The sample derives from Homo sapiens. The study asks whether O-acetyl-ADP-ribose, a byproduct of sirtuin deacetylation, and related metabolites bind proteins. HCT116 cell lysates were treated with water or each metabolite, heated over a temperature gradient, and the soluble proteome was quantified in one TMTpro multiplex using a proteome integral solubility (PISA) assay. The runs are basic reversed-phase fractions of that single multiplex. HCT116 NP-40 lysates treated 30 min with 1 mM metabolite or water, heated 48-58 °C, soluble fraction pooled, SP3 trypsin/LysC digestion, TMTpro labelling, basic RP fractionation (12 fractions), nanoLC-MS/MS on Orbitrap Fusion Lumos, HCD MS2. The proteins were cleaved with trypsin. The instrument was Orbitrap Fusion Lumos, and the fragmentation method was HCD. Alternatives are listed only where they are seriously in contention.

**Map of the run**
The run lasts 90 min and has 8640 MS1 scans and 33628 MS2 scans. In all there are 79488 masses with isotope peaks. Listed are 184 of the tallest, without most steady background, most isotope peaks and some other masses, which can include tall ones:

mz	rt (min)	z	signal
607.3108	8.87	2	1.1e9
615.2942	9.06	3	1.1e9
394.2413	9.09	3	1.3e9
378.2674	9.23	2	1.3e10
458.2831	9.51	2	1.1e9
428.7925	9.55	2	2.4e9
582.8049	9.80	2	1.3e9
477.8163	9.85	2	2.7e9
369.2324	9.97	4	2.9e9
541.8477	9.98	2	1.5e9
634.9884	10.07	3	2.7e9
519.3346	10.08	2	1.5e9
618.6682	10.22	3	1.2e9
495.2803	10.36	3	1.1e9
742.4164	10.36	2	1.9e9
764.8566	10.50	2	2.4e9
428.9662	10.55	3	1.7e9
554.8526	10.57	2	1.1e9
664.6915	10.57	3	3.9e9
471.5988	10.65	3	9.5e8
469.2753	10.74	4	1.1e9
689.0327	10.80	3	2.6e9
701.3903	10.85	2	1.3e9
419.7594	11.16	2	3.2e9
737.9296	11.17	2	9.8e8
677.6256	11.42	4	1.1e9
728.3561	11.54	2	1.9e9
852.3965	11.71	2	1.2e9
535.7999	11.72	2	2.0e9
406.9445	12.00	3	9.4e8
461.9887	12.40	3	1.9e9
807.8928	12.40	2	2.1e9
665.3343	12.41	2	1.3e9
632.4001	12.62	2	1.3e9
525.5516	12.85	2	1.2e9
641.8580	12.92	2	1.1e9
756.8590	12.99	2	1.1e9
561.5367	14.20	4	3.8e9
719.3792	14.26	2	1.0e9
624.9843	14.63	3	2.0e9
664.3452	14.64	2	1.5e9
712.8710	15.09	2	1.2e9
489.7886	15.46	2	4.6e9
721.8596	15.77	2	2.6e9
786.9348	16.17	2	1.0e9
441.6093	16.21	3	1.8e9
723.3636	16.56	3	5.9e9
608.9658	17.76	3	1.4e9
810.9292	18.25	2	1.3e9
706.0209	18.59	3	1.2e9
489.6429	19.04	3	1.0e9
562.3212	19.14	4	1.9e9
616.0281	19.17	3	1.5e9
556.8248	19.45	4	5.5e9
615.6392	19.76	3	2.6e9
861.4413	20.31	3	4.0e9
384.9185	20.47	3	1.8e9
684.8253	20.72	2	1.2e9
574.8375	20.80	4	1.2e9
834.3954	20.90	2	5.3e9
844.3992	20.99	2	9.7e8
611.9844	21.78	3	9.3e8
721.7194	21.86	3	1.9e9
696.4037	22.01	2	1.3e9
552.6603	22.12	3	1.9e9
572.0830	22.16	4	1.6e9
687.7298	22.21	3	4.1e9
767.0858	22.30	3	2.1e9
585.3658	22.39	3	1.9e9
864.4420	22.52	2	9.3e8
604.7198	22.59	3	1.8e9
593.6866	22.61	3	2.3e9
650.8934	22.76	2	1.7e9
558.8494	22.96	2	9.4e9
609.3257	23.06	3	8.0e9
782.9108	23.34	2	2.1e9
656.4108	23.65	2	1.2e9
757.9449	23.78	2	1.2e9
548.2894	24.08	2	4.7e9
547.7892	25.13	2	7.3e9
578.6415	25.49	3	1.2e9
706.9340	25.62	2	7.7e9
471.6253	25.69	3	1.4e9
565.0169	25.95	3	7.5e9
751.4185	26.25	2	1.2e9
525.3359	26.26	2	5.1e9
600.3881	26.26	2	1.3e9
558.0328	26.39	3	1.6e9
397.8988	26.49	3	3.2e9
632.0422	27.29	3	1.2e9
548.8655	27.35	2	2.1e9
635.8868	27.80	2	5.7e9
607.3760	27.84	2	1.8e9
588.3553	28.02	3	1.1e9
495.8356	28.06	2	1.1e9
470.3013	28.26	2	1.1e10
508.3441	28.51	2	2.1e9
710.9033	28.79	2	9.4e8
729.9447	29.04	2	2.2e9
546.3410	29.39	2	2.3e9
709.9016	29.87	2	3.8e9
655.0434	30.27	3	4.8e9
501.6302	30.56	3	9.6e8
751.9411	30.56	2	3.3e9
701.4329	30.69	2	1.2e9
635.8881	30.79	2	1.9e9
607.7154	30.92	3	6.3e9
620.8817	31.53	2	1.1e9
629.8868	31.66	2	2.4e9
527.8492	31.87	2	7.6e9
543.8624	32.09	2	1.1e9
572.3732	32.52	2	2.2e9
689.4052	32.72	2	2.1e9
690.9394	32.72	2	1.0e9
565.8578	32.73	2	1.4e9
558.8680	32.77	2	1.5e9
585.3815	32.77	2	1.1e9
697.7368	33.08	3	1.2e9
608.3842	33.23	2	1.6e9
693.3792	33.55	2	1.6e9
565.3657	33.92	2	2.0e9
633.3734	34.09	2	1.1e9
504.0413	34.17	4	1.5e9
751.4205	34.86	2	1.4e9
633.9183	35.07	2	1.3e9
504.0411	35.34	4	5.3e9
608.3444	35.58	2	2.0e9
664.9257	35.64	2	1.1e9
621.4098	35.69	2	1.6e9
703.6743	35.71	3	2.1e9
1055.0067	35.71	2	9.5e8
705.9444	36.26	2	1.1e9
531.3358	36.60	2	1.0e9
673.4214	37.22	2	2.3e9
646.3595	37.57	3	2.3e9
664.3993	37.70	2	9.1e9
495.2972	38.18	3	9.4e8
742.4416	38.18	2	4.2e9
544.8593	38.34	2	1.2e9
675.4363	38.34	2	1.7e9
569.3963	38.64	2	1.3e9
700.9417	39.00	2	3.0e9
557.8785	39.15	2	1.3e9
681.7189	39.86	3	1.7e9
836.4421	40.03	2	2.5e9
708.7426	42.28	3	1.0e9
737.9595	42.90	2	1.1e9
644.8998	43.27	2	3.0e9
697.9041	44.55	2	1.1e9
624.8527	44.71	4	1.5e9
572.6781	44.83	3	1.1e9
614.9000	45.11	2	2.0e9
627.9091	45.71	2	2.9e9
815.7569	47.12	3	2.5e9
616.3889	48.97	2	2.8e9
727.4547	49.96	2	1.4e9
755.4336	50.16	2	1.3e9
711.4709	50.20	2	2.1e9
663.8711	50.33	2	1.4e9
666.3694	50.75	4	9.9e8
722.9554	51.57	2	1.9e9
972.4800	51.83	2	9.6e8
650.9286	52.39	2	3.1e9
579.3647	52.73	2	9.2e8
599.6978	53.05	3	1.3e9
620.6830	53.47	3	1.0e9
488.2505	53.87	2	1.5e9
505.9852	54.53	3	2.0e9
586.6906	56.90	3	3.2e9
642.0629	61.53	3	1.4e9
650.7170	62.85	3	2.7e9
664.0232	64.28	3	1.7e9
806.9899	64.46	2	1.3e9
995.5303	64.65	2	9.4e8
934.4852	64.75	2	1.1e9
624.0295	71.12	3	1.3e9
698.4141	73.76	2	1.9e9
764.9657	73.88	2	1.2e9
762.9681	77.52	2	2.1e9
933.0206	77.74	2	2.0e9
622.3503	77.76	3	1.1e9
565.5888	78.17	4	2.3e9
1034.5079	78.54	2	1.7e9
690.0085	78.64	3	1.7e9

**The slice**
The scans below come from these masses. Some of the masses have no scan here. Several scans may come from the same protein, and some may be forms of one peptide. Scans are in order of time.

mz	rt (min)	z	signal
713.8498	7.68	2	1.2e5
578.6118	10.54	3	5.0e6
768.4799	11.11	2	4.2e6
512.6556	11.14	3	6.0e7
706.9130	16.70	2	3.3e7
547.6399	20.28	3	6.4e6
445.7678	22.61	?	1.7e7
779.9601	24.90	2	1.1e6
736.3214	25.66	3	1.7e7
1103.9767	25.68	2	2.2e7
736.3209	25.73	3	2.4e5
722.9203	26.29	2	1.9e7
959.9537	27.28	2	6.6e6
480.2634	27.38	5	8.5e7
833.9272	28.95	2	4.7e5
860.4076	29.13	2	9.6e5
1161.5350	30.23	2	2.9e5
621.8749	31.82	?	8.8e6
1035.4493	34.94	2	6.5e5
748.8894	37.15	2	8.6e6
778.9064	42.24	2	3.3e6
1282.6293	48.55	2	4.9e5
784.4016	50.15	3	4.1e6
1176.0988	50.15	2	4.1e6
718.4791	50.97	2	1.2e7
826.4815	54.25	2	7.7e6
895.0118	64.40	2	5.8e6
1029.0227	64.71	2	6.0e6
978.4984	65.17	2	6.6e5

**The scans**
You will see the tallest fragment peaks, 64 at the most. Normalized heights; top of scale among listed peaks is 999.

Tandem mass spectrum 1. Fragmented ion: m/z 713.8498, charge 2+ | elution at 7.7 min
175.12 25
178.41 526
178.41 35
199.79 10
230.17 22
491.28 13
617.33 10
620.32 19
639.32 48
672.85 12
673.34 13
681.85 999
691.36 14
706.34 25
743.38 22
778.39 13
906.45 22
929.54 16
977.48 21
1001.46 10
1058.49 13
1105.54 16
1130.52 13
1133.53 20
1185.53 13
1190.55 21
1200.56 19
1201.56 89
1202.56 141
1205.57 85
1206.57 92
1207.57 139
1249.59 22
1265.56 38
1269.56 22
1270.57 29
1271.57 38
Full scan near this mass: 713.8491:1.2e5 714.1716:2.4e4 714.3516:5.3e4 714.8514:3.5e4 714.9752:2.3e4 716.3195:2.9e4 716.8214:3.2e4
Top hit: (tmtpro)-GEEASQAQM(ox)R
Certainty: strong, 90%
Could also be: nothing close
Protein: Dystonin (DST, Q03001)
Identified fragments:
m/z 175.12: y1 +R
m/z 491.28: b2 +(tmtpro)-GE
m/z 620.32: b3 +E
m/z 691.36: b4 +A
m/z 778.39: b5 +S
m/z 906.45: b6 +Q
m/z 977.48: b7 +A
m/z 1105.54: b8 +Q
m/z 743.38: y7-CH4SO
m/z 1001.46: y9-CH4SO
m/z 681.85: p-CH4SO²⁺

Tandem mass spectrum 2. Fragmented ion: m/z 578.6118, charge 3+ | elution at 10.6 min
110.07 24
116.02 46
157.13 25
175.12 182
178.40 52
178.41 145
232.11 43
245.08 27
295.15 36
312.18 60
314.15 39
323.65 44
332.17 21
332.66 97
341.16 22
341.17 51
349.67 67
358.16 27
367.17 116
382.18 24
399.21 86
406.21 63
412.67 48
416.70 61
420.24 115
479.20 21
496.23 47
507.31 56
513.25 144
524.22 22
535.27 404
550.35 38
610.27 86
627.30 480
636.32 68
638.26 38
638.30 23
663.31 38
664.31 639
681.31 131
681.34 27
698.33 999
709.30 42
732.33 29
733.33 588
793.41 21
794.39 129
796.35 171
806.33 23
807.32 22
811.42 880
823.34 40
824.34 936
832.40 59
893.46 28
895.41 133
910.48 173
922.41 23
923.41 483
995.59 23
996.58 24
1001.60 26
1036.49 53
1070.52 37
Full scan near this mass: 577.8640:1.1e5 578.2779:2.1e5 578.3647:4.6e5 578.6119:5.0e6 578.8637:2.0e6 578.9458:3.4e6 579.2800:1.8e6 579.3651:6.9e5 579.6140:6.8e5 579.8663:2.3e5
Top hit: (tmtpro)-DDEC(cam)VLANNSHR
Certainty: very strong, 99%
Could also be: nothing close
Protein: Dystonin (DST, Q03001)
Identified fragments:
m/z 175.12: y1 +R
m/z 312.18: y2 +H
m/z 399.21: y3 +S
m/z 513.25: y4 +N
m/z 627.30: y5 +N
m/z 314.15: y5²⁺
m/z 698.33: y6 +A
m/z 349.67: y6²⁺
m/z 811.42: y7 +L
m/z 406.21: y7²⁺
m/z 910.48: y8 +V
m/z 1070.52: y9 +C(cam)
m/z 420.24: b1 +(tmtpro)-D
m/z 535.27: b2 +D
m/z 664.31: b3 +E
m/z 824.34: b4 +C(cam)
m/z 923.41: b5 +V
m/z 1036.49: b6 +L
m/z 295.15: y2-NH3
m/z 382.18: y3-NH3
m/z 496.23: y4-NH3
m/z 610.27: y5-NH3
m/z 681.31: y6-NH3
m/z 341.16: y6-NH3²⁺
m/z 793.41: y7-H2O
m/z 794.39: y7-NH3
m/z 893.46: y8-NH3
m/z 806.33: b4-H2O
m/z 636.32: a3
m/z 796.35: a4
m/z 895.41: a5
m/z 245.08: int DE
m/z 110.07: immonium H

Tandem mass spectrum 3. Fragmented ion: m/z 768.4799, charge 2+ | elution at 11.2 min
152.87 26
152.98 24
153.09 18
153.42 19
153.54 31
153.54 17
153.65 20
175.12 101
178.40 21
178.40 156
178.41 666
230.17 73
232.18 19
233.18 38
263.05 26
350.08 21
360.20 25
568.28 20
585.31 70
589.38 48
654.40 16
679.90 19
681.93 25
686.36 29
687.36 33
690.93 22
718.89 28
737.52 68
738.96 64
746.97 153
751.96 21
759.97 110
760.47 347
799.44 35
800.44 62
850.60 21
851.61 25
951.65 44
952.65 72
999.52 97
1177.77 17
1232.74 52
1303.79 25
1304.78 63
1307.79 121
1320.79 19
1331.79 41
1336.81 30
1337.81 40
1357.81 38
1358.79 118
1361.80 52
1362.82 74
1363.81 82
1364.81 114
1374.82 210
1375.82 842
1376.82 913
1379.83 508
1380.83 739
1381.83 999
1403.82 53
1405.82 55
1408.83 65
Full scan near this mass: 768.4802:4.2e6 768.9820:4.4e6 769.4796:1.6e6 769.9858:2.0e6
Top hit: (tmtpro)-K(tmtpro)LTPQGQR
Certainty: strong, 90%
Could also be: nothing close
Protein: Small ribosomal subunit protein eS19 (RPS19, P39019)
Identified fragments:
m/z 175.12: y1 +R
m/z 360.20: y3 +GQ
m/z 585.31: y5 +PQ
m/z 686.36: y6 +T
m/z 799.44: y7 +L
m/z 737.52: b1 +(tmtpro)-K(tmtpro)
m/z 850.60: b2 +L
m/z 951.65: b3 +T
m/z 568.28: y5-NH3

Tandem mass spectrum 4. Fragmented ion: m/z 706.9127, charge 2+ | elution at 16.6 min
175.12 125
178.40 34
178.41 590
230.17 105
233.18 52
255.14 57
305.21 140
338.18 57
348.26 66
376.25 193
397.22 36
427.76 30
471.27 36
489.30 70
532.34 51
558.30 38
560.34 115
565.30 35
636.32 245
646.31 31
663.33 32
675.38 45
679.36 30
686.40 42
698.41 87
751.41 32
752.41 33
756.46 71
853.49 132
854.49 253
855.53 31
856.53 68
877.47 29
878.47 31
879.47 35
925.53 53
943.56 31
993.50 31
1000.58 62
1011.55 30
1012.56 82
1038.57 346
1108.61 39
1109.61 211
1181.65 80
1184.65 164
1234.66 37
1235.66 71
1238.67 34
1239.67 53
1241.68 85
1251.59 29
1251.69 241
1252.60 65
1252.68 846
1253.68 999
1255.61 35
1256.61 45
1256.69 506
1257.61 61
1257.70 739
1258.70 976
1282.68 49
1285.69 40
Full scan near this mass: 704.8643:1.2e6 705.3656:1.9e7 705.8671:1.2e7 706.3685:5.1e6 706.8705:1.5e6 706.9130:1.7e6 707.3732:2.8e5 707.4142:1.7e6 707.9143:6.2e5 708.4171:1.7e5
Top hit: (tmtpro)-PSAPVVSGPAAR
Certainty: strong, 90%
Could also be: nothing close
Protein: Tyrosine-protein phosphatase non-receptor type substrate 1 (SIRPA, P78324) (or a close relative)
Identified fragments:
m/z 175.12: y1 +R
m/z 471.27: y5
m/z 558.30: y6 +S
m/z 853.49: y9 +PVV
m/z 1011.55: y11 +SA
m/z 489.30: b2 +(tmtpro)-PS
m/z 560.34: b3 +A
m/z 756.46: b5 +PV
m/z 855.53: b6 +V
m/z 397.22: y4-NH3
m/z 532.34: a3
m/z 305.21: tag ion

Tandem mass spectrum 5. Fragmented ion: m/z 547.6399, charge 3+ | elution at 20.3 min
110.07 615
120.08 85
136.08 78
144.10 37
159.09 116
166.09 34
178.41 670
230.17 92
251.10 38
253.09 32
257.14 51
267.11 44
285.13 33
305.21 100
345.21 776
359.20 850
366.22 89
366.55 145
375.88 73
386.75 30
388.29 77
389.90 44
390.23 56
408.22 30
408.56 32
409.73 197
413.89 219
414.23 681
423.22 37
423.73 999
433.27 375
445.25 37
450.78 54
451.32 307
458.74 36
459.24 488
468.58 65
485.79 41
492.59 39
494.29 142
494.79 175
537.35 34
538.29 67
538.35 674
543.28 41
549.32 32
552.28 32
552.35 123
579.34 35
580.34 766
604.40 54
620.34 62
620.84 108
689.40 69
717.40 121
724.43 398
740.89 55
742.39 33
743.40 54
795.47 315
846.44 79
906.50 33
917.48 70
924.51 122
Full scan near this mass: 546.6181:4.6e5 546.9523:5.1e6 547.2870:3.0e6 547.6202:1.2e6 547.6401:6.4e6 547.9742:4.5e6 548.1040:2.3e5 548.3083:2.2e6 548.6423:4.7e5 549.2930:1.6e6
Top hit: (tmtpro)-QFHEAWSK(tmtpro)
Certainty: very strong, 99%
Could also be: nothing close
Protein: Dystonin (DST, Q03001)
Identified fragments:
m/z 451.32: y1 +K(tmtpro)
m/z 538.35: y2 +S
m/z 724.43: y3 +W
m/z 795.47: y4 +A
m/z 924.51: y5 +E
m/z 433.27: b1 +(tmtpro)-Q
m/z 580.34: b2 +F
m/z 717.40: b3 +H
m/z 359.20: b3²⁺
m/z 846.44: b4 +E
m/z 423.73: b4²⁺
m/z 917.48: b5 +A
m/z 459.24: b5²⁺
m/z 552.28: b6²⁺ +W
m/z 906.50: y5-H2O
m/z 543.28: b6-H2O²⁺
m/z 552.35: a2
m/z 689.40: a3
m/z 257.14: int FH-CO
m/z 267.11: int HE
m/z 285.13: int FH
m/z 110.07: immonium H
m/z 120.08: immonium F
m/z 159.09: immonium W
m/z 305.21: tag ion

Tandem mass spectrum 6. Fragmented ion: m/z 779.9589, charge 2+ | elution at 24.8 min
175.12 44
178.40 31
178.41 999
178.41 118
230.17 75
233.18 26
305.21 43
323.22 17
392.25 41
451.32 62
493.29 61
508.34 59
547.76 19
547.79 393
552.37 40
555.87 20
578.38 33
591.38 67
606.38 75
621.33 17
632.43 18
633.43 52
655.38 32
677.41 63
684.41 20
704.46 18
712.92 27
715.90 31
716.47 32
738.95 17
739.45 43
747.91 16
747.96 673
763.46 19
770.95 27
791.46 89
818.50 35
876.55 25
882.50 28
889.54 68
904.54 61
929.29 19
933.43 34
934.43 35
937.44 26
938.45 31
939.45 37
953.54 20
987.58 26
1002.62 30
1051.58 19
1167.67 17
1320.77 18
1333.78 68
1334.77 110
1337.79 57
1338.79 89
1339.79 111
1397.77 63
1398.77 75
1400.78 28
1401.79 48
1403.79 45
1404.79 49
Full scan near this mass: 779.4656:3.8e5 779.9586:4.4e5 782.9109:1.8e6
Top hit: (tmtpro)-STIANLM(ox)GK(tmtpro)
Certainty: strong, 90%
Could also be: nothing close
Protein: Dystonin (DST, Q03001)
Identified fragments:
m/z 451.32: y1 +K(tmtpro)
m/z 508.34: y2 +G
m/z 655.38: y3 +M(ox)
m/z 882.50: y5 +NL
m/z 953.54: y6 +A
m/z 1167.67: y8 +TI
m/z 392.25: b1 +(tmtpro)-S
m/z 493.29: b2 +T
m/z 606.38: b3 +I
m/z 677.41: b4 +A
m/z 791.46: b5 +N
m/z 904.54: b6 +L
m/z 1051.58: b7 +M(ox)
m/z 591.38: y3-CH4SO
m/z 704.46: y4-CH4SO
m/z 818.50: y5-CH4SO
m/z 889.54: y6-CH4SO
m/z 1002.62: y7-CH4SO
m/z 987.58: b7-CH4SO
m/z 578.38: a3
m/z 763.46: a5
m/z 876.55: a6
m/z 747.96: p-CH4SO²⁺
m/z 770.95: p-H2O²⁺
m/z 305.21: tag ion

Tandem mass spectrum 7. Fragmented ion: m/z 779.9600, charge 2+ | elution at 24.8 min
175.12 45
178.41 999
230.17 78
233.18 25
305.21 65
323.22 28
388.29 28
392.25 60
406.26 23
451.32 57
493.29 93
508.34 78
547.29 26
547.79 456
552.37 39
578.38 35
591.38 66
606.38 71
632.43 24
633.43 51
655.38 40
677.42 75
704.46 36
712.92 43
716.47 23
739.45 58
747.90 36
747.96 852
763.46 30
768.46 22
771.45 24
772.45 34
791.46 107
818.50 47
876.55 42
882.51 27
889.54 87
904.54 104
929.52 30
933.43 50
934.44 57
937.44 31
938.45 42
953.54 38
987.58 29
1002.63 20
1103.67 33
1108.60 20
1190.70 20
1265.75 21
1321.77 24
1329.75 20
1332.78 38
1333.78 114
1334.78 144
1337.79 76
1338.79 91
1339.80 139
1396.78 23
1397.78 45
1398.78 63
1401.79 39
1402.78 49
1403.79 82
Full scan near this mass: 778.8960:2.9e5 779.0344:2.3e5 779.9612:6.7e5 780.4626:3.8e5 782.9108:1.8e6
Same precursor as scan 6 and at about the same time. Shared peaks include that scan's b4, b5, b6, y1, y2, y3, y5 and y6.
Top hit: (tmtpro)-STIANLM(ox)GK(tmtpro)
Certainty: very strong, 99%
Could also be: nothing close
Protein: Dystonin (DST, Q03001)
Identified fragments:
m/z 451.32: y1 +K(tmtpro)
m/z 508.34: y2 +G
m/z 655.38: y3 +M(ox)
m/z 768.46: y4 +L
m/z 882.51: y5 +N
m/z 953.54: y6 +A
m/z 392.25: b1 +(tmtpro)-S
m/z 493.29: b2 +T
m/z 606.38: b3 +I
m/z 677.42: b4 +A
m/z 791.46: b5 +N
m/z 904.54: b6 +L
m/z 1108.60: b8 +M(ox)G
m/z 591.38: y3-CH4SO
m/z 704.46: y4-CH4SO
m/z 818.50: y5-CH4SO
m/z 889.54: y6-CH4SO
m/z 1002.63: y7-CH4SO
m/z 1103.67: y8-CH4SO
m/z 987.58: b7-CH4SO
m/z 578.38: a3
m/z 763.46: a5
m/z 876.55: a6
m/z 747.96: p-CH4SO²⁺
m/z 771.45: p-NH3²⁺
m/z 305.21: tag ion

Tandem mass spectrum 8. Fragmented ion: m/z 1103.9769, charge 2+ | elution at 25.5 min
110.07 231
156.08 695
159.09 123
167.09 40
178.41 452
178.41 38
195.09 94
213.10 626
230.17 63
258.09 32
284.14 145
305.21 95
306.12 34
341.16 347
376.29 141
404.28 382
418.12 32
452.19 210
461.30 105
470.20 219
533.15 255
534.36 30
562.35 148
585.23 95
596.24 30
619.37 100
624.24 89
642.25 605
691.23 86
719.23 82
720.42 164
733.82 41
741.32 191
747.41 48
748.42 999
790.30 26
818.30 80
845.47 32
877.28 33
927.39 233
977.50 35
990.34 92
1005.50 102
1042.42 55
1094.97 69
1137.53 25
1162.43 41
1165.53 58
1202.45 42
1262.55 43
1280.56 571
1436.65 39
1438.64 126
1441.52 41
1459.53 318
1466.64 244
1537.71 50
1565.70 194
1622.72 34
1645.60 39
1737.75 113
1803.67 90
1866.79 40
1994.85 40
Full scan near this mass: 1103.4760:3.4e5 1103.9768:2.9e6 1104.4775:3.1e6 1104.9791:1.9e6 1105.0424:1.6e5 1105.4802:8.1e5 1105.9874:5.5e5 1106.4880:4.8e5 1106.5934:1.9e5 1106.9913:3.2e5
Top hit: (tmtpro)-VGTGEPC(cam)C(cam)DWVGDEGAGH
Certainty: very strong, 99%
Could also be: nothing close
Protein: 6-phosphogluconate dehydrogenase, decarboxylating (PGD, P52209)
Identified fragments:
m/z 156.08: y1 +H
m/z 213.10: y2 +G
m/z 284.14: y3 +A
m/z 341.16: y4 +G
m/z 470.20: y5 +E
m/z 585.23: y6 +D
m/z 642.25: y7 +G
m/z 741.32: y8 +V
m/z 927.39: y9 +W
m/z 1042.42: y10 +D
m/z 1202.45: y11 +C(cam)
m/z 1459.53: y13 +PC(cam)
m/z 1645.60: y15 +GE
m/z 1803.67: y17 +GT
m/z 404.28: b1 +(tmtpro)-V
m/z 461.30: b2 +G
m/z 562.35: b3 +T
m/z 619.37: b4 +G
m/z 748.42: b5 +E
m/z 845.47: b6 +P
m/z 1005.50: b7 +C(cam)
m/z 1165.53: b8 +C(cam)
m/z 1280.56: b9 +D
m/z 1466.64: b10 +W
m/z 1565.70: b11 +V
m/z 1622.72: b12 +G
m/z 1737.75: b13 +D
m/z 1866.79: b14 +E
m/z 1994.85: b16 +GA
m/z 195.09: y2-H2O
m/z 452.19: y5-H2O
m/z 624.24: y7-H2O
m/z 1441.52: y13-H2O
m/z 1262.55: b9-H2O
m/z 376.29: a1
m/z 534.36: a3
m/z 720.42: a5
m/z 977.50: a7
m/z 1137.53: a8
m/z 1438.64: a10
m/z 1537.71: a11
m/z 1094.97: p-H2O²⁺
m/z 258.09: int PC(cam)
m/z 418.12: int PC(cam)C(cam)
m/z 533.15: int PC(cam)C(cam)D
m/z 719.23: int PC(cam)C(cam)DW
m/z 818.30: int PC(cam)C(cam)DWV
m/z 110.07: immonium H
m/z 159.09: immonium W
m/z 305.21: tag ion

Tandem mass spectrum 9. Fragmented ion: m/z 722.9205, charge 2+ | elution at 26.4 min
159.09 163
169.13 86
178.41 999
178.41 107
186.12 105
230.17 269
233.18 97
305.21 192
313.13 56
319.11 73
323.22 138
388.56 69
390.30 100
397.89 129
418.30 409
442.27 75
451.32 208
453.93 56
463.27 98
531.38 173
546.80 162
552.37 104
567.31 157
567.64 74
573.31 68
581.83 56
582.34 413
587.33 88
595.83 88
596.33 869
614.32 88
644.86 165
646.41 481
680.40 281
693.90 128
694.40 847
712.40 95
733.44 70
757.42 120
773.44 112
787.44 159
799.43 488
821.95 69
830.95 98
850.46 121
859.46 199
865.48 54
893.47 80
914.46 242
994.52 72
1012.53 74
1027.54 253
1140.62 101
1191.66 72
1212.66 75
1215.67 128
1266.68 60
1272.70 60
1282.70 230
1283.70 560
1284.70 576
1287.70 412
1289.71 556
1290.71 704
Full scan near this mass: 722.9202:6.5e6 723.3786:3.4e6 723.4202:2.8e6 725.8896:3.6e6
Top hit: (tmtpro)-LLDSC(cam)TK(tmtpro)
Certainty: very strong, 99%
Could also be: nothing close
Protein: T-complex protein 1 subunit delta (CCT4, P50991)
Identified fragments:
m/z 451.32: y1 +K(tmtpro)
m/z 552.37: y2 +T
m/z 712.40: y3 +C(cam)
m/z 799.43: y4 +S
m/z 914.46: y5 +D
m/z 1027.54: y6 +L
m/z 418.30: b1 +(tmtpro)-L
m/z 531.38: b2 +L
m/z 646.41: b3 +D
m/z 733.44: b4 +S
m/z 893.47: b5 +C(cam)
m/z 994.52: b6 +T
m/z 390.30: a1
m/z 865.48: a5
m/z 305.21: tag ion

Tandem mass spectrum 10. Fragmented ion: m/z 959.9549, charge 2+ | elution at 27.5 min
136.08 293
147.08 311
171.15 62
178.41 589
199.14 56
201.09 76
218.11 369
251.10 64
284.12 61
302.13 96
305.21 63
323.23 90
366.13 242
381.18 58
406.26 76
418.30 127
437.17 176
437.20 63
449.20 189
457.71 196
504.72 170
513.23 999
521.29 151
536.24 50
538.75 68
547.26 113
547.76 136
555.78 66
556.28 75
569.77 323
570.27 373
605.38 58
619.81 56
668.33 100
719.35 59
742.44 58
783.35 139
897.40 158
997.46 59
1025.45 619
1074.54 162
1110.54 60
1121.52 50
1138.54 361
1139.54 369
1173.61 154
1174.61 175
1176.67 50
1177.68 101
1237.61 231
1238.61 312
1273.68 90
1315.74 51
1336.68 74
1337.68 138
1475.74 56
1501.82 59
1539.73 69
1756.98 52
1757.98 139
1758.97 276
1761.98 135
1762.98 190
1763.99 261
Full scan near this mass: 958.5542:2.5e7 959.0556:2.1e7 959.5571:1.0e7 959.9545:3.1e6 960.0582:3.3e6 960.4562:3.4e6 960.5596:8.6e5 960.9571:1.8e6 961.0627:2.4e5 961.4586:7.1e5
Top hit: (tmtpro)-TDM(ox)DNQIVVSDYAQ
Certainty: very strong, 99%
Could also be: nothing close
Protein: T-complex protein 1 subunit delta (CCT4, P50991)
Identified fragments:
m/z 147.08: y1 +Q
m/z 218.11: y2 +A
m/z 381.18: y3 +Y
m/z 406.26: b1 +(tmtpro)-T
m/z 521.29: b2 +D
m/z 668.33: b3 +M(ox)
m/z 783.35: b4 +D
m/z 897.40: b5 +N
m/z 1025.45: b6 +Q
m/z 1138.54: b7 +I
m/z 1237.61: b8 +V
m/z 1336.68: b9 +V
m/z 201.09: y2-NH3
m/z 719.35: b4-CH4SO
m/z 1074.54: b7-CH4SO
m/z 1121.52: b7-NH3
m/z 1173.61: b8-CH4SO
m/z 997.46: a6
m/z 1110.54: a7
m/z 284.12: int VSD-H2O
m/z 302.13: int VSD
m/z 366.13: int SDY
m/z 437.17: int SDYA
m/z 136.08: immonium Y
m/z 305.21: tag ion
m/z 1139.54: b7+i
m/z 1174.61: b8-CH4SO+i
m/z 1238.61: b8+i

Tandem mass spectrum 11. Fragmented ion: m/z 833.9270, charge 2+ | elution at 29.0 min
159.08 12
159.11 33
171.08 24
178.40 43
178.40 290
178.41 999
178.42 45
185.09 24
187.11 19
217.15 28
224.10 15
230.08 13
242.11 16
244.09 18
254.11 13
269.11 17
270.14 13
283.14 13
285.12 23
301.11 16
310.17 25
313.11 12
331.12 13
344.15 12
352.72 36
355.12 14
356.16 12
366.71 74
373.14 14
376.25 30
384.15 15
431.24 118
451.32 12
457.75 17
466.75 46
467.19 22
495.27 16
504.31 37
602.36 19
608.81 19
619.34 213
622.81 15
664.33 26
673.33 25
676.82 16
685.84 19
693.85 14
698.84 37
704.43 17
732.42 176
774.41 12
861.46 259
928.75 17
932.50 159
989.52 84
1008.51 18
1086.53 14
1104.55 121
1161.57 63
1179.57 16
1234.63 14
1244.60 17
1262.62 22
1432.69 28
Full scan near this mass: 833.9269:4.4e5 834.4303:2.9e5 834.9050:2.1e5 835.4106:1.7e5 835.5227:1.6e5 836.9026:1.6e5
Top hit: (tmtpro)-AQDIEAGDGTTSVV
Certainty: very strong, 99%
Could also be: nothing close
Protein: T-complex protein 1 subunit delta (CCT4, P50991)
Identified fragments:
m/z 217.15: y2 +VV
m/z 376.25: b1 +(tmtpro)-A
m/z 504.31: b2 +Q
m/z 619.34: b3 +D
m/z 732.42: b4 +I
m/z 861.46: b5 +E
m/z 932.50: b6 +A
m/z 989.52: b7 +G
m/z 1104.55: b8 +D
m/z 1161.57: b9 +G
m/z 1262.62: b10 +T
m/z 1086.53: b8-H2O
m/z 1244.60: b10-H2O
m/z 1432.69: b12-H2O
m/z 704.43: a4
m/z 1234.63: a10
m/z 230.08: int GDG
m/z 244.09: int AGD
m/z 301.11: int AGDG
m/z 331.12: int GDGT
m/z 373.14: int EAGD

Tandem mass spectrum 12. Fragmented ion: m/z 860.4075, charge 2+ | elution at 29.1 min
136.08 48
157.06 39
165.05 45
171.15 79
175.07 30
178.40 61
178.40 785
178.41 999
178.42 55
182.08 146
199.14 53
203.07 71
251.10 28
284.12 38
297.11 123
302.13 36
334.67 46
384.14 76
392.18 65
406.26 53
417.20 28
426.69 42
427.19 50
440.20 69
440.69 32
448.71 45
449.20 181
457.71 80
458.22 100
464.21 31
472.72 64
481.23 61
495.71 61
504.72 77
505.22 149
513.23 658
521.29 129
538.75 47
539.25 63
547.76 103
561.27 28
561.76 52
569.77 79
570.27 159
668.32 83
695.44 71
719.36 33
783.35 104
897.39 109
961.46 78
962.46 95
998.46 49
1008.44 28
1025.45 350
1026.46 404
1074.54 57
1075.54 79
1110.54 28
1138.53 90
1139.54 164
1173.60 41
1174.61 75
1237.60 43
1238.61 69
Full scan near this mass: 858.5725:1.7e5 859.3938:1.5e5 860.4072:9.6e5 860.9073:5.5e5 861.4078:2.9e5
Relative to scan 10, the neutral mass is about 199.09 Da lighter. Shared peaks include that scan's b1, b2, b3, b4, b5, b6, b7 and b8. Shifted by that mass: that scan's y3 to 182.08 (y1 here).
Top hit: (tmtpro)-TDM(ox)DNQIVVSDY
Certainty: very strong, 99%
Could also be: nothing close
Protein: T-complex protein 1 subunit delta (CCT4, P50991)
Identified fragments:
m/z 182.08: y1 +Y
m/z 297.11: y2 +D
m/z 384.14: y3 +S
m/z 406.26: b1 +(tmtpro)-T
m/z 521.29: b2 +D
m/z 668.32: b3 +M(ox)
m/z 783.35: b4 +D
m/z 897.39: b5 +N
m/z 1025.45: b6 +Q
m/z 1138.53: b7 +I
m/z 1237.60: b8 +V
m/z 719.36: b4-CH4SO
m/z 961.46: b6-CH4SO
m/z 1074.54: b7-CH4SO
m/z 1173.60: b8-CH4SO
m/z 1110.54: a7
m/z 136.08: immonium Y
m/z 1026.46: b6+i

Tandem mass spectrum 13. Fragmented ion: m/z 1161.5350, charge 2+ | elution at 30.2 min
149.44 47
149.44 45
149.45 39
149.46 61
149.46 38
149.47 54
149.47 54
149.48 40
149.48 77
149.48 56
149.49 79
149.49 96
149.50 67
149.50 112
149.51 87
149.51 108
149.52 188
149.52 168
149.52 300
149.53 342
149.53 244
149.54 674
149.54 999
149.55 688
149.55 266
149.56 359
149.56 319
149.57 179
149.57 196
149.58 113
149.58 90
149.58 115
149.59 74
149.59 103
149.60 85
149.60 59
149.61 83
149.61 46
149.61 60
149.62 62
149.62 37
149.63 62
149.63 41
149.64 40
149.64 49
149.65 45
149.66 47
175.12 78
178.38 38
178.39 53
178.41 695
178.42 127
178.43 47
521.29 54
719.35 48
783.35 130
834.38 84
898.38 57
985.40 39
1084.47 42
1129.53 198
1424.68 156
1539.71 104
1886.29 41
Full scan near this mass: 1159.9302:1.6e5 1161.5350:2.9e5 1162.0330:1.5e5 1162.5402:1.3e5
Top hit: (tmtpro)-TDM(ox)DN(deam)QIVVSDYAQMDR
Certainty: moderate, 70%
Could also be: something unlisted, very weak, 30%
Protein: T-complex protein 1 subunit delta (CCT4, P50991), if the peptide is right
Identified fragments:
m/z 175.12: y1 +R
m/z 985.40: y8
m/z 1084.47: y9 +V
m/z 521.29: b2 +(tmtpro)-TD
m/z 783.35: b4 +M(ox)D
m/z 898.38: b5 +N(deam)
m/z 1424.68: b10
m/z 1539.71: b11 +D
m/z 719.35: b4-CH4SO
m/z 834.38: b5-CH4SO
m/z 1129.53: p-CH4SO²⁺

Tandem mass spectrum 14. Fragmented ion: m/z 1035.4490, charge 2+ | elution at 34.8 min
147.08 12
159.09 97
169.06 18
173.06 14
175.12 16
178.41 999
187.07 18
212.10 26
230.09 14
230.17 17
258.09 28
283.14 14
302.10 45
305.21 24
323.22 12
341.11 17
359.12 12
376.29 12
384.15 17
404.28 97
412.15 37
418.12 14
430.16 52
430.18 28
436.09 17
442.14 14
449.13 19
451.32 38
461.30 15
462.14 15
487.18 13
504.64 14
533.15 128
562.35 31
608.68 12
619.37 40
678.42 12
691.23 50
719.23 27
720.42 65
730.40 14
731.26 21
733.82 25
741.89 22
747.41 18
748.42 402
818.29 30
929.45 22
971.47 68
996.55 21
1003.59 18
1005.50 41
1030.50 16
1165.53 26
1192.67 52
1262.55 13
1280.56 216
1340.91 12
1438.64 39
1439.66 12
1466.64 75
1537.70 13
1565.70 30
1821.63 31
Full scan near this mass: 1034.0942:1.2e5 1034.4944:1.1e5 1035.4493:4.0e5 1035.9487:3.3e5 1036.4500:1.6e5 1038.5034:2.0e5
Compared with scan 8, this peptide measures about 137.06 Da lighter. The peaks in common include that scan's b3, b4, b5, b7, b8, b9, b10 and b11. Moved by the same mass: that scan's y3 to 147.08 (y2 here).
Top hit: (tmtpro)-VGTGEPC(cam)C(cam)DWVGDEGAG
Certainty: very strong, 99%
Could also be: nothing close
Protein: 6-phosphogluconate dehydrogenase, decarboxylating (PGD, P52209)
Identified fragments:
m/z 147.08: y2 +AG
m/z 404.28: b1 +(tmtpro)-V
m/z 461.30: b2 +G
m/z 562.35: b3 +T
m/z 619.37: b4 +G
m/z 748.42: b5 +E
m/z 1005.50: b7 +PC(cam)
m/z 1165.53: b8 +C(cam)
m/z 1280.56: b9 +D
m/z 1466.64: b10 +W
m/z 1565.70: b11 +V
m/z 430.16: y5-H2O
m/z 487.18: y6-H2O
m/z 730.40: b5-H2O
m/z 1262.55: b9-H2O
m/z 376.29: a1
m/z 720.42: a5
m/z 1438.64: a10
m/z 1537.70: a11
m/z 302.10: int GDE
m/z 359.12: int GDEG
m/z 418.12: int PC(cam)C(cam)
m/z 436.09: int C(cam)C(cam)D
m/z 462.14: int C(cam)DW
m/z 533.15: int PC(cam)C(cam)D
m/z 719.23: int PC(cam)C(cam)DW
m/z 818.29: int PC(cam)C(cam)DWV
m/z 159.09: immonium W
m/z 305.21: tag ion

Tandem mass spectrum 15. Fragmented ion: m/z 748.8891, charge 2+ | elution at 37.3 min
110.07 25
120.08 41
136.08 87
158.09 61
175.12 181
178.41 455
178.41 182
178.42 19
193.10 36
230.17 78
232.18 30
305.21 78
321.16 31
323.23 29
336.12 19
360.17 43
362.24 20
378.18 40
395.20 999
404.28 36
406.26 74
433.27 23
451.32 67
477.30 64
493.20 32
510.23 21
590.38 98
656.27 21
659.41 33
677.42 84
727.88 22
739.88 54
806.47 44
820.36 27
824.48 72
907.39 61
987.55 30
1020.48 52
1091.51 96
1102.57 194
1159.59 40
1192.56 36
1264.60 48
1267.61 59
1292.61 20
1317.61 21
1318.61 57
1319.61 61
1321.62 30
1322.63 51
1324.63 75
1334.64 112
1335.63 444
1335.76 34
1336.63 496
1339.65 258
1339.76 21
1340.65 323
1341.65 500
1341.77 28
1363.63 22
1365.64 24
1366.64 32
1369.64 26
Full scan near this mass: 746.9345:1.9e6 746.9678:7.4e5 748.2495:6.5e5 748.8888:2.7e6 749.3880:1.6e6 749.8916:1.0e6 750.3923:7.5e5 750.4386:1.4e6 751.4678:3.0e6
Top hit: (tmtpro)-TALSFYDGYR
Certainty: very strong, 99%
Could also be: nothing close
Protein: 6-phosphogluconate dehydrogenase, decarboxylating (PGD, P52209)
Identified fragments:
m/z 175.12: y1 +R
m/z 395.20: y3 +GY
m/z 510.23: y4 +D
m/z 820.36: y6 +FY
m/z 907.39: y7 +S
m/z 1020.48: y8 +L
m/z 1091.51: y9 +A
m/z 406.26: b1 +(tmtpro)-T
m/z 477.30: b2 +A
m/z 590.38: b3 +L
m/z 677.42: b4 +S
m/z 824.48: b5 +F
m/z 987.55: b6 +Y
m/z 1102.57: b7 +D
m/z 1159.59: b8 +G
m/z 158.09: y1-NH3
m/z 321.16: y2-NH3
m/z 378.18: y3-NH3
m/z 493.20: y4-NH3
m/z 656.27: y5-NH3
m/z 659.41: b4-H2O
m/z 806.47: b5-H2O
m/z 739.88: p-H2O²⁺
m/z 336.12: int YDG
m/z 120.08: immonium F
m/z 136.08: immonium Y
m/z 305.21: tag ion

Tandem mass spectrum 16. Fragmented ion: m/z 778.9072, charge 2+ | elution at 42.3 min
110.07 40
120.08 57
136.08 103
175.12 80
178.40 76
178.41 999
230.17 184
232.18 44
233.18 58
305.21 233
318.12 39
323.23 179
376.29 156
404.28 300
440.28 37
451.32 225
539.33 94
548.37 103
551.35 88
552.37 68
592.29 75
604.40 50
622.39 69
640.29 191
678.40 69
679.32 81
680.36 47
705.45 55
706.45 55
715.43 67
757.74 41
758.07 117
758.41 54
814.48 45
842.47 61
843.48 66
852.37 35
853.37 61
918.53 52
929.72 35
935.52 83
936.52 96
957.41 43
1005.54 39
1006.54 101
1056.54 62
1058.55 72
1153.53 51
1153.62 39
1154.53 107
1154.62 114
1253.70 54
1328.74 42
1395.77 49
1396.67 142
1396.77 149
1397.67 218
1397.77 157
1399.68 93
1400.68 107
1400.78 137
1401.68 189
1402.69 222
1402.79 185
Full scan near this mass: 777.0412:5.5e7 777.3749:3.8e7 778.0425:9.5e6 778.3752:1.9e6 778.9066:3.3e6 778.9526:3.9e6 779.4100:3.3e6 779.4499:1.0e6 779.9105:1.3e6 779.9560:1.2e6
Top hit: (tmtpro)-VSLTPDFSAC(cam)R
Certainty: strong, 90%
Could also be: nothing close
Protein: Putative ribosome-binding factor A, mitochondrial (RBFA, Q8N0V3)
Identified fragments:
m/z 175.12: y1 +R
m/z 640.29: y5
m/z 852.37: y7 +PD
m/z 1153.53: y10 +SLT
m/z 404.28: b1 +(tmtpro)-V
m/z 604.40: b3 +SL
m/z 705.45: b4 +T
m/z 318.12: y2-NH3
m/z 376.29: a1
m/z 120.08: immonium F
m/z 305.21: tag ion
Further peaks fit a co-eluting peptide: (tmtpro)-VFAGYYTK(tmtpro) (2+, m/z 778.95): y1 451.32, b2 551.35, y2 552.37, b3 622.39, y3 715.43, b5 842.47, y5 935.52, b6 1005.54, y7 1153.62

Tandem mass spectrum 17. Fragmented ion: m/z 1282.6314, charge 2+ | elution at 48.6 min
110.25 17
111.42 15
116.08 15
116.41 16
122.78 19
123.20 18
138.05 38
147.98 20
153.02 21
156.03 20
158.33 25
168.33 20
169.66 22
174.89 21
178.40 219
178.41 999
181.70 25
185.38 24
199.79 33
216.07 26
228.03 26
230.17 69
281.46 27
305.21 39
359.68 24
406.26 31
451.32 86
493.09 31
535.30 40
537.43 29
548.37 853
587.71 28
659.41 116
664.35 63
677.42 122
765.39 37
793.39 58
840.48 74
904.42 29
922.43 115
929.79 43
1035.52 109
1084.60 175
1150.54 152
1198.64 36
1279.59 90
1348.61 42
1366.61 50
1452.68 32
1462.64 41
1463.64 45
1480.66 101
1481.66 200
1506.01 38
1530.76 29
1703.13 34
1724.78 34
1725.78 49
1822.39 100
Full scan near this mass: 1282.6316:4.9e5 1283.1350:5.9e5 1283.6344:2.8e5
Top hit: (tmtpro)-TEEEELDESNPFYEPK(tmtpro)
Certainty: very strong, 99%
Could also be: nothing close
Protein: EH domain-binding protein 1 (EHBP1, Q8NDI1)
Identified fragments:
m/z 451.32: y1 +K(tmtpro)
m/z 548.37: y2 +P
m/z 677.42: y3 +E
m/z 840.48: y4 +Y
m/z 1084.60: y6 +PF
m/z 1198.64: y7 +N
m/z 406.26: b1 +(tmtpro)-T
m/z 535.30: b2 +E
m/z 664.35: b3 +E
m/z 793.39: b4 +E
m/z 922.43: b5 +E
m/z 1035.52: b6 +L
m/z 1150.54: b7 +D
m/z 1279.59: b8 +E
m/z 1366.61: b9 +S
m/z 1480.66: b10 +N
m/z 1724.78: b12 +PF
m/z 659.41: y3-H2O
m/z 904.42: b5-H2O
m/z 1348.61: b9-H2O
m/z 1462.64: b10-H2O
m/z 1463.64: b10-NH3
m/z 765.39: a4
m/z 305.21: tag ion
m/z 1725.78: b12+i

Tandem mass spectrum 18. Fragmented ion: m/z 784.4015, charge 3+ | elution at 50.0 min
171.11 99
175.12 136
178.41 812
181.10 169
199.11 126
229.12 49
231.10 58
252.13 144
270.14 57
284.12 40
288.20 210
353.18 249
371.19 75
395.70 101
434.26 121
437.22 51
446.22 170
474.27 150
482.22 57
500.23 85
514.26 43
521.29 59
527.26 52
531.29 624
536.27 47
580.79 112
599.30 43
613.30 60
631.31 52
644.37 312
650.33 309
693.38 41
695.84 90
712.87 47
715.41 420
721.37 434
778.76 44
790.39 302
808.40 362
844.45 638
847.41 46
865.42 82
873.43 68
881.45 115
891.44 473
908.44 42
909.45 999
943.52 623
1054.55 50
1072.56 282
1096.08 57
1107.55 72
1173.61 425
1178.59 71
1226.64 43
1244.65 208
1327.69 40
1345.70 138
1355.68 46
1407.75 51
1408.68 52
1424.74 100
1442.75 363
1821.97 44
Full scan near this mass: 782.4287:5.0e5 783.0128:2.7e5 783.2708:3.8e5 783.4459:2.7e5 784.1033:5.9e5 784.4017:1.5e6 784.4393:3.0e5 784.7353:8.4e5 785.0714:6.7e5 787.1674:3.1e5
Top hit: (tmtpro)-ESEASTPTATEVEALGGELR
Certainty: very strong, 99%
Could also be: nothing close
Protein: FERM domain-containing protein 5 (FRMD5, Q7Z6J6)
Identified fragments:
m/z 175.12: y1 +R
m/z 288.20: y2 +L
m/z 474.27: y4 +GE
m/z 531.29: y5 +G
m/z 644.37: y6 +L
m/z 715.41: y7 +A
m/z 844.45: y8 +E
m/z 943.52: y9 +V
m/z 1072.56: y10 +E
m/z 1173.61: y11 +T
m/z 1244.65: y12 +A
m/z 1345.70: y13 +T
m/z 1442.75: y14 +P
m/z 434.26: b1 +(tmtpro)-E
m/z 521.29: b2 +S
m/z 650.33: b3 +E
m/z 721.37: b4 +A
m/z 808.40: b5 +S
m/z 909.45: b6 +T
m/z 1107.55: b8 +PT
m/z 1178.59: b9 +A
m/z 1408.68: b11 +TE
m/z 514.26: y5-NH3
m/z 1054.55: y10-H2O
m/z 1226.64: y12-H2O
m/z 1327.69: y13-H2O
m/z 1424.74: y14-H2O
m/z 712.87: y14-H2O²⁺
m/z 790.39: b5-H2O
m/z 891.44: b6-H2O
m/z 693.38: a4
m/z 881.45: a6
m/z 171.11: int LG
m/z 181.10: int TP-H2O
m/z 199.11: int TP
m/z 229.12: int EV
m/z 231.10: int TE
m/z 252.13: int PTA-H2O
m/z 270.14: int PTA
m/z 371.19: int TPTA
m/z 500.23: int PTATE
m/z 599.30: int PTATEV

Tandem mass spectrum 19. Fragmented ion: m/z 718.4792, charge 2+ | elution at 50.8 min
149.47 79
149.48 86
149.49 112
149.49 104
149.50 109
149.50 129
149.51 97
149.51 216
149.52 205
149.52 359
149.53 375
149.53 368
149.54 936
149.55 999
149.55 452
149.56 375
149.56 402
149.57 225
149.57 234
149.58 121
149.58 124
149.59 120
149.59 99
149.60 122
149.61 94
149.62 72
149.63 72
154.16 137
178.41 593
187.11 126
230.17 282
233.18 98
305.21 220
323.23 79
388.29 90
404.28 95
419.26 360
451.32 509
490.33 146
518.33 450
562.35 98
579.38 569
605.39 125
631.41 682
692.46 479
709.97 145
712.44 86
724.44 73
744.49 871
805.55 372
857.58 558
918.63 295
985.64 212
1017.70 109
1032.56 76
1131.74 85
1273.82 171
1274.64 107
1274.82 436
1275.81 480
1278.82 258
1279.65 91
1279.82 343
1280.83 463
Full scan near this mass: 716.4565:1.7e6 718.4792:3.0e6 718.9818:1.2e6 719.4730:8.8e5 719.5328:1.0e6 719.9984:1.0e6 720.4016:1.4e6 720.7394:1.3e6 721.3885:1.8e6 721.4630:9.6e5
Top hit: (tmtpro)-NVLLIQK(tmtpro)
Certainty: very strong, 99%
Could also be: nothing close
Protein: T-complex protein 1 subunit delta (CCT4, P50991)
Identified fragments:
m/z 451.32: y1 +K(tmtpro)
m/z 579.38: y2 +Q
m/z 692.46: y3 +I
m/z 805.55: y4 +L
m/z 918.63: y5 +L
m/z 1017.70: y6 +V
m/z 419.26: b1 +(tmtpro)-N
m/z 518.33: b2 +V
m/z 631.41: b3 +L
m/z 744.49: b4 +L
m/z 857.58: b5 +I
m/z 985.64: b6 +Q
m/z 562.35: y2-NH3
m/z 490.33: a2
m/z 709.97: p-NH3²⁺
m/z 305.21: tag ion

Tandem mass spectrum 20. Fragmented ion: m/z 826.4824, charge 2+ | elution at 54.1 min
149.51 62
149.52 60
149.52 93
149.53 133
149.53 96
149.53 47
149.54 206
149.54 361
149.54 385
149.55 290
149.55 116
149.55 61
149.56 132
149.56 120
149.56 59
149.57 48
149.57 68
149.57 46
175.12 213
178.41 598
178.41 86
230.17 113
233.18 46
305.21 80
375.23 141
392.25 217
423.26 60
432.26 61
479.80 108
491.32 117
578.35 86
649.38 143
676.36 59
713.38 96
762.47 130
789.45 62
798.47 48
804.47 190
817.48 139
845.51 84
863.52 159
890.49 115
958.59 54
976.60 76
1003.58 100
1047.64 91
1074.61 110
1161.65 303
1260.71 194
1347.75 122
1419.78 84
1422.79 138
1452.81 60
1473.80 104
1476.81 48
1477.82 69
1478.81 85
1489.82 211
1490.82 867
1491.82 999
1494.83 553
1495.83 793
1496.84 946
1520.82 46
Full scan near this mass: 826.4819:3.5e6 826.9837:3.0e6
Top hit: (tmtpro)-SVSALTLATETVR
Certainty: very strong, 99%
Could also be: nothing close
Protein: T-complex protein 1 subunit delta (CCT4, P50991)
Identified fragments:
m/z 175.12: y1 +R
m/z 375.23: y3 +TV
m/z 676.36: y6 +ATE
m/z 789.45: y7 +L
m/z 890.49: y8 +T
m/z 1003.58: y9 +L
m/z 1074.61: y10 +A
m/z 1161.65: y11 +S
m/z 1260.71: y12 +V
m/z 392.25: b1 +(tmtpro)-S
m/z 491.32: b2 +V
m/z 578.35: b3 +S
m/z 649.38: b4 +A
m/z 762.47: b5 +L
m/z 863.52: b6 +T
m/z 976.60: b7 +L
m/z 1047.64: b8 +A
m/z 845.51: b6-H2O
m/z 958.59: b7-H2O
m/z 817.48: p-H2O²⁺
m/z 305.21: tag ion

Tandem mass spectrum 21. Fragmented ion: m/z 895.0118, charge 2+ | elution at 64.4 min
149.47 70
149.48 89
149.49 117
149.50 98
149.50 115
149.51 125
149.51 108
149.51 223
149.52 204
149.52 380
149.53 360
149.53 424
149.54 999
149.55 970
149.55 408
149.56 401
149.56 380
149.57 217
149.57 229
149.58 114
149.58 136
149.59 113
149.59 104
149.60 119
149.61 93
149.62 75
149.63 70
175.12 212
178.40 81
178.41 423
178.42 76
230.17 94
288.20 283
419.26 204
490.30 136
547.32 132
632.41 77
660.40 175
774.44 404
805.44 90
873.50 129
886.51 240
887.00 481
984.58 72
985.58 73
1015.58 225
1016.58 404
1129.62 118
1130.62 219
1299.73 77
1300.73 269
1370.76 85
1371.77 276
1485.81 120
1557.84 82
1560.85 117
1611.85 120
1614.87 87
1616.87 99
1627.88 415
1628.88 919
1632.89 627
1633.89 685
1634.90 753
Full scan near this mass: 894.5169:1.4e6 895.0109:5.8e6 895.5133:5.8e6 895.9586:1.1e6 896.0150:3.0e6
Top hit: (tmtpro)-NAGLNPISTVTELR
Certainty: very strong, 99%
Could also be: nothing close
Protein: T-complex protein 1 subunit delta (CCT4, P50991)
Identified fragments:
m/z 175.12: y1 +R
m/z 288.20: y2 +L
m/z 805.44: y7
m/z 1015.58: y9 +PI
m/z 1129.62: y10 +N
m/z 1299.73: y12 +GL
m/z 1370.76: y13 +A
m/z 419.26: b1 +(tmtpro)-N
m/z 490.30: b2 +A
m/z 547.32: b3 +G
m/z 660.40: b4 +L
m/z 774.44: b5 +N
m/z 984.58: b7 +PI
m/z 632.41: a4
m/z 985.58: b7+i

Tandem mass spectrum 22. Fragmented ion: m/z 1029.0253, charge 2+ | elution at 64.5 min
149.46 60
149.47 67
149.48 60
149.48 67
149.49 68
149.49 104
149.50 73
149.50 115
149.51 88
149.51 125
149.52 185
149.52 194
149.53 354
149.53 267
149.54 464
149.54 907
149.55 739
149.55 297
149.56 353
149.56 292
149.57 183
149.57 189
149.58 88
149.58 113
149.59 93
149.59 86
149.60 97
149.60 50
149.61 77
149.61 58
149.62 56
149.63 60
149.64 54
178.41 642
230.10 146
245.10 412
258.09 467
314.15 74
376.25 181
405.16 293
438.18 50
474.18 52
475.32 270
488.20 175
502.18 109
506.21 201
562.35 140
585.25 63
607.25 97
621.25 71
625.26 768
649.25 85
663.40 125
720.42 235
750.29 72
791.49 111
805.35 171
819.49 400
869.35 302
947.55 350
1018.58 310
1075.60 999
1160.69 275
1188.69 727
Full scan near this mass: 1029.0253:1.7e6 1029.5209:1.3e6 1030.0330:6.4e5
Top hit: (tmtpro)-AVSTGVQAGIPM(ox)PC(cam)FTT
Certainty: strong, 95%
Could also be: nothing close
Protein: 6-phosphogluconate dehydrogenase, decarboxylating (PGD, P52209)
Identified fragments:
m/z 625.26: y5
m/z 869.35: y7 +PM(ox)
m/z 376.25: b1 +(tmtpro)-A
m/z 475.32: b2 +V
m/z 562.35: b3 +S
m/z 663.40: b4 +T
m/z 720.42: b5 +G
m/z 819.49: b6 +V
m/z 947.55: b7 +Q
m/z 1018.58: b8 +A
m/z 1075.60: b9 +G
m/z 1188.69: b10 +I
m/z 607.25: y5-H2O
m/z 805.35: y7-CH4SO
m/z 791.49: a6
m/z 1160.69: a10
m/z 405.16: int PC(cam)F
m/z 502.18: int PM(ox)PC(cam)
m/z 506.21: int PC(cam)FT
m/z 649.25: int PM(ox)PC(cam)F
m/z 750.29: int PM(ox)PC(cam)FT

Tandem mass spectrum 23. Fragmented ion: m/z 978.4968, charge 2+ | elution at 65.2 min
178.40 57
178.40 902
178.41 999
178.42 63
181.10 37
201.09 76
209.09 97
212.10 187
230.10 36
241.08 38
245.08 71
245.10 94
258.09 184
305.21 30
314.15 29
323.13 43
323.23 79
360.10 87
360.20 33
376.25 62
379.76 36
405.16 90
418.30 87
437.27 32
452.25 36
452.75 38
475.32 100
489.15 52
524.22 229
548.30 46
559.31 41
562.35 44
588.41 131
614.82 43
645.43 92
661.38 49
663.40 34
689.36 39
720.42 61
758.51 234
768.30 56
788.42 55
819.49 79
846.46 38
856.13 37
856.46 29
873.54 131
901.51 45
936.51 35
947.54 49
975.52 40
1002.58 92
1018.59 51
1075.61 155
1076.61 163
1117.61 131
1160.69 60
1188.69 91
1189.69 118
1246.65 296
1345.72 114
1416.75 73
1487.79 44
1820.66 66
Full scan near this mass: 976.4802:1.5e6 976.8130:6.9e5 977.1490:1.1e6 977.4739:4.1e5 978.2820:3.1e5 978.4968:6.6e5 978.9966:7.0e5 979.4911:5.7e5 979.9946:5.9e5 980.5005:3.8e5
Against scan 22, this peptide measures about 101.06 Da lighter. The peaks in common include that scan's b3, b4, b5, b6, b7, b8, b9 and b10. Shifted by that mass: scan 22's y5 to 524.22 (y4 here), y7 to 768.30 (y6 here).
Top hit: (tmtpro)-AVSTGVQAGIPM(ox)PC(cam)FT
Certainty: strong, 90%
Could also be: nothing close
Protein: 6-phosphogluconate dehydrogenase, decarboxylating (PGD, P52209)
Identified fragments:
m/z 524.22: y4
m/z 768.30: y6 +PM(ox)
m/z 376.25: b1 +(tmtpro)-A
m/z 475.32: b2 +V
m/z 562.35: b3 +S
m/z 663.40: b4 +T
m/z 720.42: b5 +G
m/z 819.49: b6 +V
m/z 947.54: b7 +Q
m/z 1018.59: b8 +A
m/z 1075.61: b9 +G
m/z 1188.69: b10 +I
m/z 1160.69: a10
m/z 305.21: tag ion
m/z 1076.61: b9+i
m/z 1189.69: b10+i

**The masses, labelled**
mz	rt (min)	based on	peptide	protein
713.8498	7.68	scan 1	(tmtpro)-GEEASQAQM(ox)R	DST
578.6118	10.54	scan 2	(tmtpro)-DDEC(cam)VLANNSHR	DST
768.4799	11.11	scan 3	(tmtpro)-K(tmtpro)LTPQGQR	RPS19
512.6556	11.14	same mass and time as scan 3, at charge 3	(tmtpro)-K(tmtpro)LTPQGQR	RPS19
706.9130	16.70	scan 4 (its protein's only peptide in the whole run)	(tmtpro)-PSAPVVSGPAAR	SIRPA (or a close relative) (rests on one peptide)
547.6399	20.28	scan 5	(tmtpro)-QFHEAWSK(tmtpro)	DST
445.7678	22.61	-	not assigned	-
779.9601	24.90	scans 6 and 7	(tmtpro)-STIANLM(ox)GK(tmtpro)	DST
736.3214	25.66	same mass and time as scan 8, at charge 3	(tmtpro)-VGTGEPC(cam)C(cam)DWVGDEGAGH	PGD
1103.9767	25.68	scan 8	(tmtpro)-VGTGEPC(cam)C(cam)DWVGDEGAGH	PGD
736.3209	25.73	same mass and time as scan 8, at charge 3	(tmtpro)-VGTGEPC(cam)C(cam)DWVGDEGAGH	PGD
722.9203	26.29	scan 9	(tmtpro)-LLDSC(cam)TK(tmtpro)	CCT4
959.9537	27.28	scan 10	(tmtpro)-TDM(ox)DNQIVVSDYAQ	CCT4
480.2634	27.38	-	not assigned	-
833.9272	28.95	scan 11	(tmtpro)-AQDIEAGDGTTSVV	CCT4
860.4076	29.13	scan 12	(tmtpro)-TDM(ox)DNQIVVSDY	CCT4
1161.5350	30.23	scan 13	(tmtpro)-TDM(ox)DN(deam)QIVVSDYAQMDR (uncertain)	CCT4, if the peptide is right
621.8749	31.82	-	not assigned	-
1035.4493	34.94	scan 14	(tmtpro)-VGTGEPC(cam)C(cam)DWVGDEGAG	PGD
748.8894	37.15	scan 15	(tmtpro)-TALSFYDGYR	PGD
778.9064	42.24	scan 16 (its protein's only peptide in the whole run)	(tmtpro)-VSLTPDFSAC(cam)R	RBFA (rests on one peptide)
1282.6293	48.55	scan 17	(tmtpro)-TEEEELDESNPFYEPK(tmtpro)	EHBP1
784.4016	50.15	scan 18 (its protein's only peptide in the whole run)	(tmtpro)-ESEASTPTATEVEALGGELR	FRMD5 (rests on one peptide)
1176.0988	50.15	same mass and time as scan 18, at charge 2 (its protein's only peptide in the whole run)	(tmtpro)-ESEASTPTATEVEALGGELR	FRMD5 (rests on one peptide)
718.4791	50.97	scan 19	(tmtpro)-NVLLIQK(tmtpro)	CCT4
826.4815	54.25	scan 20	(tmtpro)-SVSALTLATETVR	CCT4
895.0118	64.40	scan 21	(tmtpro)-NAGLNPISTVTELR	CCT4
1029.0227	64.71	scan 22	(tmtpro)-AVSTGVQAGIPM(ox)PC(cam)FTT	PGD
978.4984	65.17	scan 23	(tmtpro)-AVSTGVQAGIPM(ox)PC(cam)FT	PGD

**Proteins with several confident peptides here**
- Scans 1, 2, 5, 6 and 7: 4 peptides of Dystonin (DST, Q03001). These scans cover residues 862-870, 908-919, 5752-5761 and 6708-6715 of its 7570 residues.
- Scans 8, 14, 15, 22 and 23: 5 peptides of 6-phosphogluconate dehydrogenase, decarboxylating (PGD, P52209). These scans cover residues 164-181 and 409-434 of its 483 residues.
- Scans 9, 10, 11, 12, 19, 20 and 21: 7 peptides of T-complex protein 1 subunit delta (CCT4, P50991). These scans cover residues 97-110, 116-122, 258-271, 296-302, 468-481 and 515-527 of its 539 residues. Scan 13 may belong here too.